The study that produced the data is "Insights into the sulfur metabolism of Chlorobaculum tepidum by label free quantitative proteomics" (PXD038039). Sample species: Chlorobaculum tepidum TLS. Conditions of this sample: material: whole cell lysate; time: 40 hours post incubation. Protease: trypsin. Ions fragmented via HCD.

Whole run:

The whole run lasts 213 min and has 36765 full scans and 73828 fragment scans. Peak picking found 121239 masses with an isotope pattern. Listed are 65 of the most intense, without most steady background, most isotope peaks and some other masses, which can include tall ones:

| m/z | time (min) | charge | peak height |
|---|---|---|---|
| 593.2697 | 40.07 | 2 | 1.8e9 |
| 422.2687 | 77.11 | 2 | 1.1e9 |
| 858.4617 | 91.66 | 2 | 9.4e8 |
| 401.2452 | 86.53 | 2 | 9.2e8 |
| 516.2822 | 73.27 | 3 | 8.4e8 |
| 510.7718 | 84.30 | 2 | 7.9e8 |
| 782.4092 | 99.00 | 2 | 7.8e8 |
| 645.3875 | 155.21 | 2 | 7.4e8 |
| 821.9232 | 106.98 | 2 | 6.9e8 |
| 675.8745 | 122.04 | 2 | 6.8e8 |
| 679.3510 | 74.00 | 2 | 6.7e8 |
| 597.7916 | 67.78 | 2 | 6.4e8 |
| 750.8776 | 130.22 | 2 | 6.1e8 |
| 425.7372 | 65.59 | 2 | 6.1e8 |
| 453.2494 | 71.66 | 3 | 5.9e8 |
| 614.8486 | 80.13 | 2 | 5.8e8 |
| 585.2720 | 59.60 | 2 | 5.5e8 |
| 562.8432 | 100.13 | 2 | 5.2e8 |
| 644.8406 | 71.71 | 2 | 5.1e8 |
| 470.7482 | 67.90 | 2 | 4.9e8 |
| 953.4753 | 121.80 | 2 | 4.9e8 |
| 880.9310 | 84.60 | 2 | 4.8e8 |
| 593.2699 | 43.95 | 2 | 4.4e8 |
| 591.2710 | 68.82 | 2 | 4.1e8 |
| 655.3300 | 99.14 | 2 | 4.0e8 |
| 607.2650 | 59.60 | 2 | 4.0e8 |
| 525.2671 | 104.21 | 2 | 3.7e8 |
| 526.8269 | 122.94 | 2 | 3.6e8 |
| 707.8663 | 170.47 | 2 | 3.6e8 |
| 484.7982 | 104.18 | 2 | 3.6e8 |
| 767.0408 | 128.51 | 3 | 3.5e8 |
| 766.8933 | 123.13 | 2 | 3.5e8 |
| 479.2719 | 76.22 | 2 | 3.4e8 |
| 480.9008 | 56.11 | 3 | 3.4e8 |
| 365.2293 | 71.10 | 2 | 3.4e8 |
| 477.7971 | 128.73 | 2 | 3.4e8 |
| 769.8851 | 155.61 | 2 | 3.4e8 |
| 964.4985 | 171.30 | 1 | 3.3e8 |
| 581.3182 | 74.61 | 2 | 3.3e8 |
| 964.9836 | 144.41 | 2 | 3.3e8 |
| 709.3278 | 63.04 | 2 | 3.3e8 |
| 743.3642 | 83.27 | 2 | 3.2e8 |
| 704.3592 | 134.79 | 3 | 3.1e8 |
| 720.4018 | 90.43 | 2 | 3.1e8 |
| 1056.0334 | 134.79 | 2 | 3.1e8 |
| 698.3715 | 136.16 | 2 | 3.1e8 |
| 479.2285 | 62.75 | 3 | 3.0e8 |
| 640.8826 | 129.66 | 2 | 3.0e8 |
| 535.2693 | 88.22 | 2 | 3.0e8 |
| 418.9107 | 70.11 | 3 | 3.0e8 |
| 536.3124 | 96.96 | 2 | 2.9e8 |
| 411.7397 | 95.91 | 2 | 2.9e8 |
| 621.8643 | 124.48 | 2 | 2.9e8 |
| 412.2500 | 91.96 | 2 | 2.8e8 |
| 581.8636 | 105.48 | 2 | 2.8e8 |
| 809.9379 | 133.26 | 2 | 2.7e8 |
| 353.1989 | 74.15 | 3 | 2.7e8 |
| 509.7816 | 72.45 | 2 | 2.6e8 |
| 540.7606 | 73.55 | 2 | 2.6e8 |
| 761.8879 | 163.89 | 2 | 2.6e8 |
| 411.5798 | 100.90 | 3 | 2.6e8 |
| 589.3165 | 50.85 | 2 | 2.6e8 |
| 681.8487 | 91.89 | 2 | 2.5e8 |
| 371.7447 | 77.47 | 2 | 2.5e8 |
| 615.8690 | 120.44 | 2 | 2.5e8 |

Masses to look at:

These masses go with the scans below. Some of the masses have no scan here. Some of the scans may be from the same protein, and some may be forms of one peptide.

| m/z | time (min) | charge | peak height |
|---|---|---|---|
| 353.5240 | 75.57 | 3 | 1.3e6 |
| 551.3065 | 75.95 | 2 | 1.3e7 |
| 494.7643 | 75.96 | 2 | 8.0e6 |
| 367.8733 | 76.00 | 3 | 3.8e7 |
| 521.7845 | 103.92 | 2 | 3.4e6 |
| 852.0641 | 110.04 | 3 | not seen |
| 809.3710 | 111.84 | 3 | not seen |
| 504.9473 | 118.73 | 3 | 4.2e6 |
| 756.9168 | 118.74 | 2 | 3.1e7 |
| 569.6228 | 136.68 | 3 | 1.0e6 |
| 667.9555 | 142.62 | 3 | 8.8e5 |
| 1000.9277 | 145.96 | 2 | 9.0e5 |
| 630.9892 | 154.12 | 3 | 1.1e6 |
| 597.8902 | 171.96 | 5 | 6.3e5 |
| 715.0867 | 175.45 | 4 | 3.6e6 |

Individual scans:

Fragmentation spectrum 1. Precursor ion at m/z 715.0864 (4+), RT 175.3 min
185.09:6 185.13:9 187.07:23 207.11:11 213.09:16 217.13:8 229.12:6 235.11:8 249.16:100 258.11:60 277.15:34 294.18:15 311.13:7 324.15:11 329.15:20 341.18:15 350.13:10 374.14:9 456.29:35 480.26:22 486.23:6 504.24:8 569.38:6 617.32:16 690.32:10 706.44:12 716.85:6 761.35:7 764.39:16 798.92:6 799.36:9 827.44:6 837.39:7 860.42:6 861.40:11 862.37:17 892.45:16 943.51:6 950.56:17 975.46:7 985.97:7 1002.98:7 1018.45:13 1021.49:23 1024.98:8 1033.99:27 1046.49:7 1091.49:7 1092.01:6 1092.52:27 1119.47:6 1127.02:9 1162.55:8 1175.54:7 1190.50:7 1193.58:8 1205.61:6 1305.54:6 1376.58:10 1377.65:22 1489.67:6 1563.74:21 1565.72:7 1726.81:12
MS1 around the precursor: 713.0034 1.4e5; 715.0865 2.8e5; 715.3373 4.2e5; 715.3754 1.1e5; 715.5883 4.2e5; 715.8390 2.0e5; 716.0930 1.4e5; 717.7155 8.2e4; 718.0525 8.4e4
Interpretation: LYADAAADPDKYWGDLAEQFHWFK (secure, 99%)
Annotated peaks: 185.09: internal DP-CO | 185.13: internal LA | 187.07: internal AD | 207.11: internal YA-CO | 213.09: internal DP | 229.12: internal DL | 235.11: internal YA | 249.16: a(2) | 258.11: internal EQ | 277.15: b(2) | 294.18: y(2) | 311.13: internal AEQ-H2O | 324.15: internal HW | 329.15: internal AEQ | 341.18: internal PDK | 350.13: internal YAD | 480.26: y(3) | 504.24: internal PDKY | 617.32: y(4) | 690.32: internal PDKYW | 764.39: y(5) | 837.39: y(21)^3 | 892.45: y(6) | 1021.49: y(7) | 1024.98: y(16)-H2O^2 | 1033.99: y(16)^2 | 1091.49: y(17)^2 | 1092.52: y(8) | 1127.02: y(18)^2 | 1162.55: y(19)^2 | 1205.61: y(9) | 1377.65: y(11) | 1563.74: y(12) | 1726.81: y(13)

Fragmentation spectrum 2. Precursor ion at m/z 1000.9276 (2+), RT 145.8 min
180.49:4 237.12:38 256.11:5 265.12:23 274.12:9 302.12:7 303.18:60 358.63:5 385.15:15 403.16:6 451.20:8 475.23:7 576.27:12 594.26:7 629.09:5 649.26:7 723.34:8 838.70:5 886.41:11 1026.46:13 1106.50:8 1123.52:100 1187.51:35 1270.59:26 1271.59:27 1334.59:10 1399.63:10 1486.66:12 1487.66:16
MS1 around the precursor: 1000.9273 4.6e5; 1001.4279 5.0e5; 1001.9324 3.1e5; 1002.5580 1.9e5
Interpretation: TYWSEFPGM[+15.9949]YFTGDGAR (secure, 99%)
Annotated peaks: 237.12: a(2) | 256.11: internal WS-H2O | 265.12: b(2) | 274.12: internal WS | 302.12: internal PGM[+15.9949] | 303.18: y(3) | 385.15: internal WSE-H2O | 403.16: internal WSE | 451.20: b(3) | 475.23: y(5) | 576.27: y(6) | 594.26: y(11)^2 | 649.26: b(5)-H2O | 723.34: y(7) | 886.41: y(8) | 1026.46: y(10)-CH4SO | 1123.52: y(11)-CH4SO | 1187.51: y(11) | 1270.59: y(12)-CH4SO | 1271.59: y(12)-CH4SO M+1 | 1334.59: y(12) | 1399.63: y(13)-CH4SO | 1486.66: y(14)-CH4SO | 1487.66: y(14)-CH4SO M+1

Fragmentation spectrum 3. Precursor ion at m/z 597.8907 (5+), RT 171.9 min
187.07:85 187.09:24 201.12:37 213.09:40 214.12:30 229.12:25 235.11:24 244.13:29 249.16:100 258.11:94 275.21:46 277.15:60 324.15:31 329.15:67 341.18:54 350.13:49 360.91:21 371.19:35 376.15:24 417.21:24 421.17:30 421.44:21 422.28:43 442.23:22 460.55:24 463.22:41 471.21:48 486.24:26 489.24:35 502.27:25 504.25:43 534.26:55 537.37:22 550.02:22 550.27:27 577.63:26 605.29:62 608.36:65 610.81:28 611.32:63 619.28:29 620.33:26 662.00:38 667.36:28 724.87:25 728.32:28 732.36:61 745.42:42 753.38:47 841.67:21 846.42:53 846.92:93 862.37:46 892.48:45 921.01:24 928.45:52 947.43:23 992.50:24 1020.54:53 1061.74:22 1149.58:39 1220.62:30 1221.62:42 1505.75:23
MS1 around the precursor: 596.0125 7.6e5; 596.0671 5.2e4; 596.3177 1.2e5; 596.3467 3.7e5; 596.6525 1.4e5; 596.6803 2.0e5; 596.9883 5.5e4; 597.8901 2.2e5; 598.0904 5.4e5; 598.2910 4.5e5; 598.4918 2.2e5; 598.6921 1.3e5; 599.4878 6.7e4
Compared with scan 1, the neutral mass is about 128.10 Da heavier. Recurring here: that scan's b(2). Moved by the same mass: scan 1's y(2) to 422.28 (y(3) here), y(3) to 608.36 (y(4) here), y(4) to 745.42 (y(5) here), y(5) to 892.48 (y(6) here), y(6) to 1020.54 (y(7) here).
Interpretation: LYADAAADPDKYWGDLAEQFHWFKK (secure, 99%)
Annotated peaks: 214.12: internal AAA | 249.16: a(2) | 258.11: internal ADA | 275.21: y(2) | 277.15: b(2) | 329.15: internal AEQ | 341.18: internal PDK | 350.13: internal YAD | 421.17: internal YADA | 422.28: y(3) | 442.23: internal LAEQ | 463.22: b(4) | 471.21: internal FHW | 502.27: y(7)-NH3^2 | 504.25: internal PDKY | 534.26: b(5) | 605.29: b(6) | 608.36: y(4) | 610.81: y(9)^2 | 667.36: y(10)^2 | 724.87: y(11)^2 | 732.36: y(17)^3 | 745.42: y(5) | 753.38: y(12)^2 | 846.42: y(13)^2 | 846.92: y(13)^2 M+1 | 892.48: y(6) | 1020.54: y(7) | 1149.58: y(8) | 1220.62: y(9) | 1221.62: y(9) M+1 | 1505.75: y(12)

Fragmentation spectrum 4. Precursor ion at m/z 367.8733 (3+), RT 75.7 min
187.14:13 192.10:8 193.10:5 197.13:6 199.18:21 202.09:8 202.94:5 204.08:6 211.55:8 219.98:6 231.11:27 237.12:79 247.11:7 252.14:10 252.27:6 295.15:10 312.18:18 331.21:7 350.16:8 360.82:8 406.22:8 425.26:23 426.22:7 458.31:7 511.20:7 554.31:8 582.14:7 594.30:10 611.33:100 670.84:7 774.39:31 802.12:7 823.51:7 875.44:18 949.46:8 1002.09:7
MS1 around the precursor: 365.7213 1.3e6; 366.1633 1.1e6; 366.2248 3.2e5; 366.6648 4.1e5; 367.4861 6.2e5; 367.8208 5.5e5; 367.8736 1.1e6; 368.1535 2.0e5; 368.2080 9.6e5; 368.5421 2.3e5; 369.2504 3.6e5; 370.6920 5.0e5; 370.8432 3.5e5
Interpretation: ILTYGELHR (secure, 99%)
Annotated peaks: 199.18: a(2) | 295.15: y(2)-NH3 | 312.18: y(2) | 425.26: y(3) | 554.31: y(4) | 594.30: y(5)-NH3 | 611.33: y(5) | 774.39: y(6) | 875.44: y(7)

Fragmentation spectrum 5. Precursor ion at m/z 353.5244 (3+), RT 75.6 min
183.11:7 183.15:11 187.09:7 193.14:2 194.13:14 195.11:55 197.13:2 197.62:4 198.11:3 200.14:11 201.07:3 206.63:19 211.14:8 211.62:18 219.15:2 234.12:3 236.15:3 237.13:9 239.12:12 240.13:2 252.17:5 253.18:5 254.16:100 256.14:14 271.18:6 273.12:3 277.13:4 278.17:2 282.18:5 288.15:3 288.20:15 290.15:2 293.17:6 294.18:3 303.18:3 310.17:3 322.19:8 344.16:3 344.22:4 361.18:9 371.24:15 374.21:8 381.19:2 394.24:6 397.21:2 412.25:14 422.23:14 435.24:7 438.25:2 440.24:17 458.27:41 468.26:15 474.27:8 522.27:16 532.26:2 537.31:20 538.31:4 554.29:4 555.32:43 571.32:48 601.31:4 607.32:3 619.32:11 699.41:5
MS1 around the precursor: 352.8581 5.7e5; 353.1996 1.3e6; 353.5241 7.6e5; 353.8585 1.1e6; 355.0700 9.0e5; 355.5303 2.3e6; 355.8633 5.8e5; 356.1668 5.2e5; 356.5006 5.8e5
Interpretation: RPWPSM[+15.9949]LR (secure, 99%)
Annotated peaks: 211.62: b(3)-H2O^2 | 236.15: b(2)-H2O | 237.13: b(2)-NH3 | 254.16: b(2) | 271.18: y(2)-NH3 | 278.17: y(5)-CH4SO^2 | 288.20: y(2) | 310.17: y(5)^2 | 371.24: y(3)-CH4SO | 381.19: internal PWP | 412.25: a(3) | 422.23: b(3)-H2O | 435.24: y(3) | 440.24: b(3) | 458.27: y(4)-CH4SO | 522.27: y(4) | 555.32: y(5)-CH4SO | 601.31: y(5)-H2O | 619.32: y(5)
Further peaks fit a co-eluting peptide: MNLKPLADR, 3+, precursor 353.20. Ions: 290.15: y(2) | 361.18: y(3) | 474.27: y(4) | 571.32: y(5) | 699.41: y(6)

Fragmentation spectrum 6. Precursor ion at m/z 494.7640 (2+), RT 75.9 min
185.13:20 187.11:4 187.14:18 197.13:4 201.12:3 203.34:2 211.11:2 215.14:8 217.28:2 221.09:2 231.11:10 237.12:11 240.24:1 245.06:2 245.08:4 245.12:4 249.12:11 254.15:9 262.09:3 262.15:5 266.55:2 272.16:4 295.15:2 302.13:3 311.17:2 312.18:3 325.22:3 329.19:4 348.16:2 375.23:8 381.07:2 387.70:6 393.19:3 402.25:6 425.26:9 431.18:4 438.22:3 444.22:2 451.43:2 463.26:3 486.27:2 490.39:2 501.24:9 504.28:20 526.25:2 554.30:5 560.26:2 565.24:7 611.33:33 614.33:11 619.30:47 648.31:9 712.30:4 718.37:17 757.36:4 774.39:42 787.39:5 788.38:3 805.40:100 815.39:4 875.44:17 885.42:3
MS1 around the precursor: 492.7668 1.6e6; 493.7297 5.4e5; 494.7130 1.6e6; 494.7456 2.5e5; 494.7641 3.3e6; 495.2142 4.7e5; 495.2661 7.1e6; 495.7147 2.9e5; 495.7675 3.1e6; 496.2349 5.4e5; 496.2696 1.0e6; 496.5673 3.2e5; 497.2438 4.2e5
Relative to scan 4, the neutral mass is about 113.08 Da lighter. Shared peaks include that scan's y(2), y(3), y(4), y(5), y(6) and y(7).
Interpretation: LTYGELHR (secure, 99%)
Annotated peaks: 187.14: a(2) | 197.13: b(2)-H2O | 215.14: b(2) | 295.15: y(2)-NH3 | 312.18: y(2) | 387.70: y(6)^2 | 425.26: y(3) | 438.22: y(7)^2 | 554.30: y(4) | 611.33: y(5) | 757.36: y(6)-NH3 | 774.39: y(6) | 875.44: y(7)

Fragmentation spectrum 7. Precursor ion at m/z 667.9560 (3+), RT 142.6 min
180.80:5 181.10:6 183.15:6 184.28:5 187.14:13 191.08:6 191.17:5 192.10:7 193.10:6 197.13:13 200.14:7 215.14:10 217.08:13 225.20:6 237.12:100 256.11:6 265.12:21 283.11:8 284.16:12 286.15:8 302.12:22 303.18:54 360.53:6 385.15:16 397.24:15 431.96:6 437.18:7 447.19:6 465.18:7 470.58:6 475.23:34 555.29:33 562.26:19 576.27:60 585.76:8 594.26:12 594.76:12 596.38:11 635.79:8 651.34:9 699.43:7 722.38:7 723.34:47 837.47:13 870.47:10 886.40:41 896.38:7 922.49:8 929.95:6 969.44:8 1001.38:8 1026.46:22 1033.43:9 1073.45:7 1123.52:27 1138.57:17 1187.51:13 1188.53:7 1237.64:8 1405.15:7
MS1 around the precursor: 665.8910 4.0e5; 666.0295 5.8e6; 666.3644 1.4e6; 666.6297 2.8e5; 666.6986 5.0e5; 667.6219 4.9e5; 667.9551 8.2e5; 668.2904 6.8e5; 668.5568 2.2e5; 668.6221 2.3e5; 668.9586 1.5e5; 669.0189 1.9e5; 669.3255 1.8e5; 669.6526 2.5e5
Interpretation: TYWSEFPGM[+15.9949]YFTGDGAR via the M+1 peak (probable, 90%); else TYWSEFP[+15.9949]GMYFTGDGAR via the M+1 peak (outside chance, 5%)
These differ only in where the modification sits.
Annotated peaks for the leading candidate: 217.08: internal SE | 237.12: a(2) | 265.12: b(2) | 286.15: y(3)-NH3 | 302.12: internal PGM[+15.9949] | 303.18: y(3) | 437.18: internal YWS | 465.18: internal PGM[+15.9949]Y | 475.23: y(5) | 562.26: y(11)-CH4SO^2 | 576.27: y(6) | 594.26: y(11)^2 | 594.76: y(11)^2 M+1 | 723.34: y(7) | 886.40: y(8) | 969.44: y(9)-CH4SO | 1026.46: y(10)-CH4SO | 1033.43: y(9) | 1123.52: y(11)-CH4SO | 1187.51: y(11)

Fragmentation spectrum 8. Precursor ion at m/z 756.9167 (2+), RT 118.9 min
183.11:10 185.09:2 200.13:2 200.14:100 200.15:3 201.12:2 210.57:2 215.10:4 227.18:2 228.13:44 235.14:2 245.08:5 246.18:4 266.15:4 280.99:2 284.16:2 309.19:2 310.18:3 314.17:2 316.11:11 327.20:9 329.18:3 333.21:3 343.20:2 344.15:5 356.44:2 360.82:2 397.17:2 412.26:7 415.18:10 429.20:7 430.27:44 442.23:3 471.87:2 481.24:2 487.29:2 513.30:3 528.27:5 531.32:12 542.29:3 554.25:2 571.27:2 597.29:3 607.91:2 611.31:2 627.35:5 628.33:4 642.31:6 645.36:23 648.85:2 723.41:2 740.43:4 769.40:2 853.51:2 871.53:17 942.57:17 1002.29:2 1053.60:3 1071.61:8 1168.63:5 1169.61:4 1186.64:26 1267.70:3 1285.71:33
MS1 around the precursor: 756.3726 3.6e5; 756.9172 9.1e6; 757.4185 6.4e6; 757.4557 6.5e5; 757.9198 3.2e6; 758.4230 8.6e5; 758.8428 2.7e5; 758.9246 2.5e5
Interpretation: NIVDEAIINTPSVK (secure, 99%)
Annotated peaks: 185.09: internal PS | 200.14: a(2) | 215.10: internal VD | 227.18: internal II | 228.13: b(2) | 245.08: internal DE | 246.18: y(2) | 266.15: internal PSV-H2O | 284.16: internal PSV | 309.19: b(3)-H2O | 310.18: b(3)-NH3 | 314.17: internal EAI | 316.11: internal DEA | 327.20: b(3) | 329.18: internal INT | 333.21: y(3) | 344.15: internal VDE | 412.26: y(4)-H2O | 415.18: internal VDEA | 429.20: internal DEAI | 430.27: y(4) | 442.23: b(4) | 513.30: y(5)-H2O | 531.32: y(5) | 554.25: b(5)-NH3 | 571.27: b(5) | 627.35: y(6)-H2O | 628.33: y(6)-NH3 | 642.31: b(6) | 645.36: y(6) | 740.43: y(7)-H2O | 853.51: y(8)-H2O | 871.53: y(8) | 942.57: y(9) | 1053.60: y(10)-H2O | 1071.61: y(10) | 1168.63: y(11)-H2O | 1169.61: y(11)-NH3 | 1186.64: y(11) | 1267.70: y(12)-H2O | 1285.71: y(12)

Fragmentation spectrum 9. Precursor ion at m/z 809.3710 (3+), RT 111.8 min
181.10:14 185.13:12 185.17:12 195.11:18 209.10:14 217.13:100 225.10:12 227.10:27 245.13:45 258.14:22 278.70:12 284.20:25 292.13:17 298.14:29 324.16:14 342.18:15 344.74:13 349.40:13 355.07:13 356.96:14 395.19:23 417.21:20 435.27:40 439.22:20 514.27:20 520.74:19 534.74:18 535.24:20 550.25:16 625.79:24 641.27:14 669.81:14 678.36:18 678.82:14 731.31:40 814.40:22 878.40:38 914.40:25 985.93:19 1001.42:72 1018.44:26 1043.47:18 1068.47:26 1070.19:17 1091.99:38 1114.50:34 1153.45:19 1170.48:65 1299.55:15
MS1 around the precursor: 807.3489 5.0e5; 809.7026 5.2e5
Interpretation: FPPPEAFSSQSHISSMEQYEK (probable, 90%)
Annotated peaks: 217.13: a(2) | 245.13: b(2) | 258.14: y(2)-H2O | 298.14: internal PEA | 324.16: internal PPE | 342.18: b(3) | 395.19: internal PPEA | 439.22: y(3) | 550.25: y(4)-NH3 | 669.81: y(11)^2 | 914.40: y(7) | 985.93: b(18)-NH3^2 | 1001.42: y(8) | 1114.50: y(9)

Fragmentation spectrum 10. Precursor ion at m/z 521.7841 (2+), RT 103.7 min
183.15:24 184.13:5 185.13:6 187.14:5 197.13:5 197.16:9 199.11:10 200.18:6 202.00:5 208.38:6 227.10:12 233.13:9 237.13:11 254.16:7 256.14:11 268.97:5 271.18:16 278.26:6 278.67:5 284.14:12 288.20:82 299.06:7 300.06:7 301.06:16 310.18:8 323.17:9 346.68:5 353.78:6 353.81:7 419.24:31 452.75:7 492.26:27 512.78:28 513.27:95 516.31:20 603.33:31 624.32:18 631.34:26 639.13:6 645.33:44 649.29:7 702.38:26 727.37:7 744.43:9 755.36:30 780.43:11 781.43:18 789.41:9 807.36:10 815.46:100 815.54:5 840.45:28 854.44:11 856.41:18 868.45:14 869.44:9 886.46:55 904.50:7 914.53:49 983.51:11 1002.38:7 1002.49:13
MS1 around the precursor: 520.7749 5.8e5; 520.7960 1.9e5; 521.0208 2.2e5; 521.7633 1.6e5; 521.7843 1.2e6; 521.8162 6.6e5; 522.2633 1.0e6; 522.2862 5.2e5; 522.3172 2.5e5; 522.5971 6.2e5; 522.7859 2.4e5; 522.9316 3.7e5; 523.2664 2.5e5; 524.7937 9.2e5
Relative to scan 5, the neutral mass is about 16.00 Da lighter. Recurring here: that scan's b(2) and y(2). Moved by the same mass: scan 5's y(3) to 419.24, y(5) to 603.33.
Interpretation: RPWPSMLR (secure, 99%)
Annotated peaks: 237.13: b(2)-NH3 | 254.16: b(2) | 271.18: y(2)-NH3 | 288.20: y(2) | 419.24: y(3) | 512.78: p-H2O^2 | 513.27: p-NH3^2 | 603.33: y(5) | 624.32: b(5) | 727.37: a(6) | 755.36: b(6) | 789.41: y(6) | 840.45: a(7) | 868.45: b(7) | 869.44: y(7)-NH3 | 886.46: y(7)

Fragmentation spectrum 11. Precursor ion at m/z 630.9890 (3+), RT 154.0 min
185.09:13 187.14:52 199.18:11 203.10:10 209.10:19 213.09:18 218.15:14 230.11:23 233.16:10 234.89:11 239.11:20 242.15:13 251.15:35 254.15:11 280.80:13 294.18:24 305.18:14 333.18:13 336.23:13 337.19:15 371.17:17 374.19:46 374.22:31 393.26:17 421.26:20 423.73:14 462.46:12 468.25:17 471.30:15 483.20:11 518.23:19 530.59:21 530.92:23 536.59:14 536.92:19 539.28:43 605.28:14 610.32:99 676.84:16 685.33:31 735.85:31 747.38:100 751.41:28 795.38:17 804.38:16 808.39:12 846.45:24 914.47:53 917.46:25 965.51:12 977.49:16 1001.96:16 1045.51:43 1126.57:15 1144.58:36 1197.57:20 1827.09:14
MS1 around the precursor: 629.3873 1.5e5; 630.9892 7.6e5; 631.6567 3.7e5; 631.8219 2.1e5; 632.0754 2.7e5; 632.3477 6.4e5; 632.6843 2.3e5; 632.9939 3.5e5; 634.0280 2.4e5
Interpretation: GILHTTAGYMVHAASSFK (secure, 99%)
Annotated peaks: 185.09: internal TT-H2O | 203.10: internal TT | 209.10: internal HA | 230.11: internal TAG | 239.11: internal HT | 251.15: internal LH | 294.18: y(2) | 374.19: y(7)^2 | 393.26: a(4) | 421.26: b(4) | 423.73: y(8)^2 | 468.25: y(4) | 536.59: y(15)^3 | 536.92: y(15)^3 M+1 | 539.28: y(5) | 610.32: y(6) | 676.84: b(13)^2 | 685.33: y(13)^2 | 735.85: y(14)^2 | 747.38: y(7) | 751.41: b(8) | 795.38: y(15)-H2O^2 | 804.38: y(15)^2 | 846.45: y(8) | 914.47: b(9) | 977.49: y(9) | 1045.51: b(10) | 1126.57: b(11)-H2O | 1144.58: b(11) | 1197.57: y(11)

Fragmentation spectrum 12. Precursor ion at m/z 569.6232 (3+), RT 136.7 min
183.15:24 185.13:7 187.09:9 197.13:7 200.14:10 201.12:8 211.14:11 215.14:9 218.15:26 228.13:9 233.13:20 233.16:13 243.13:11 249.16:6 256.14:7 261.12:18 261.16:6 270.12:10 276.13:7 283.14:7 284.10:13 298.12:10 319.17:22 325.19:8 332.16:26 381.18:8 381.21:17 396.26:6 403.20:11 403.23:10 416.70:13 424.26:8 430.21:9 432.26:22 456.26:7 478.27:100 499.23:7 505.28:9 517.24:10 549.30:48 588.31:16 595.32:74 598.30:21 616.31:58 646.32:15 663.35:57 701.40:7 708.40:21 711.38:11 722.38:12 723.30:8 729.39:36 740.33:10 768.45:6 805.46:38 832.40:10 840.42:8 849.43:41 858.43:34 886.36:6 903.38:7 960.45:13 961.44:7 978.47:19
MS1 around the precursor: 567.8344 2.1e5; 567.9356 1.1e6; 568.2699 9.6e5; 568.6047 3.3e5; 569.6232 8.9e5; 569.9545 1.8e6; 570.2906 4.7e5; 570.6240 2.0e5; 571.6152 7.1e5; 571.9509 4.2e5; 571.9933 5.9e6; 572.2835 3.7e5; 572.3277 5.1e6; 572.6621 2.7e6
Interpretation: KWDSVLEWNAPYAK (secure, 99%)
Annotated peaks: 200.14: y(2)-H2O | 201.12: y(2)-NH3 | 215.14: internal LE-CO | 218.15: y(2) | 233.13: internal PY-CO | 243.13: internal LE | 261.12: internal PY | 283.14: internal NAP | 332.16: internal APY | 381.21: y(3) | 403.20: internal APYA | 416.70: y(7)-NH3^2 | 430.21: b(3) | 478.27: y(4) | 499.23: b(4)-H2O | 517.24: b(4) | 549.30: y(5) | 588.31: a(5) | 598.30: b(5)-H2O | 616.31: b(5) | 646.32: y(6)-NH3 | 663.35: y(6) | 701.40: a(6) | 711.38: b(6)-H2O | 729.39: b(6) | 832.40: y(7)-NH3 | 840.42: b(7)-H2O | 849.43: y(7) | 858.43: b(7) | 960.45: y(8)-H2O | 961.44: y(8)-NH3 | 978.47: y(8)

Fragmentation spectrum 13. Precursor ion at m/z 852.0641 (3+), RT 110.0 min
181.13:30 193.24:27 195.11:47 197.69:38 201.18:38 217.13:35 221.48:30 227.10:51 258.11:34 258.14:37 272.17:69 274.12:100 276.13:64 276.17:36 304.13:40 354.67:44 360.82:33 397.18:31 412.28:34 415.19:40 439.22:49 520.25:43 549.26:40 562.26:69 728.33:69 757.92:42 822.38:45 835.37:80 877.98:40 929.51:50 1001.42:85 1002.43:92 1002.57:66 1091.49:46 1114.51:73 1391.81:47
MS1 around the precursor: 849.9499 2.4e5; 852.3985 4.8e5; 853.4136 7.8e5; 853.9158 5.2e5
Compared with scan 9, the neutral mass is about 128.08 Da heavier. Shared peaks include that scan's y(3), y(8) and y(9).
Interpretation: KFPPPEAFSSQSHISSMEQYEK (uncertain, 60%)
Annotated peaks: 258.14: y(2)-H2O | 276.17: b(2) | 439.22: y(3) | 1001.42: y(8) | 1091.49: y(19)^2 | 1114.51: y(9)

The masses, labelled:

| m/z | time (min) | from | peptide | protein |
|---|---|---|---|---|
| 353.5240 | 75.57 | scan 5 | RPWPSM[+15.9949]LR | acsA |
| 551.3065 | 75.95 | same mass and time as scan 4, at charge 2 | ILTYGELHR | acsA |
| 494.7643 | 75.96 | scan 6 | LTYGELHR | acsA |
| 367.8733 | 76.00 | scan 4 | ILTYGELHR | acsA |
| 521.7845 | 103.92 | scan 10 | RPWPSMLR | acsA |
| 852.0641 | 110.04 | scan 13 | KFPPPEAFSSQSHISSMEQYEK (uncertain) | acsA, if the peptide is right |
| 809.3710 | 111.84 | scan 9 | FPPPEAFSSQSHISSMEQYEK | acsA |
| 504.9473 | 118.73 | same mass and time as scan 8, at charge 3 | NIVDEAIINTPSVK | acsA |
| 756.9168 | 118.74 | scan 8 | NIVDEAIINTPSVK | acsA |
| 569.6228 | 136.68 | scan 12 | KWDSVLEWNAPYAK | acsA |
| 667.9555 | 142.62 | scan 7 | TYWSEFPGM[+15.9949]YFTGDGAR via the M+1 peak (site uncertain) | acsA |
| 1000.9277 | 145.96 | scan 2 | TYWSEFPGM[+15.9949]YFTGDGAR | acsA |
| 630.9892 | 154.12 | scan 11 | GILHTTAGYMVHAASSFK | acsA |
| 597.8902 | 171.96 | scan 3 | LYADAAADPDKYWGDLAEQFHWFKK | acsA |
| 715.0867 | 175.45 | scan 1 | LYADAAADPDKYWGDLAEQFHWFK | acsA |

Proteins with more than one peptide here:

- Scans 1, 2, 3, 4, 5, 6, 7, 8, 9, 10, 11 and 12: 10 peptides of Acetyl-coenzyme A synthetase (acsA, Q8KBY0). These scans cover residues 24-82, 121-129, 214-227, 285-302, 480-487 and 499-515 of its 659 residues. Scan 13 may belong here too.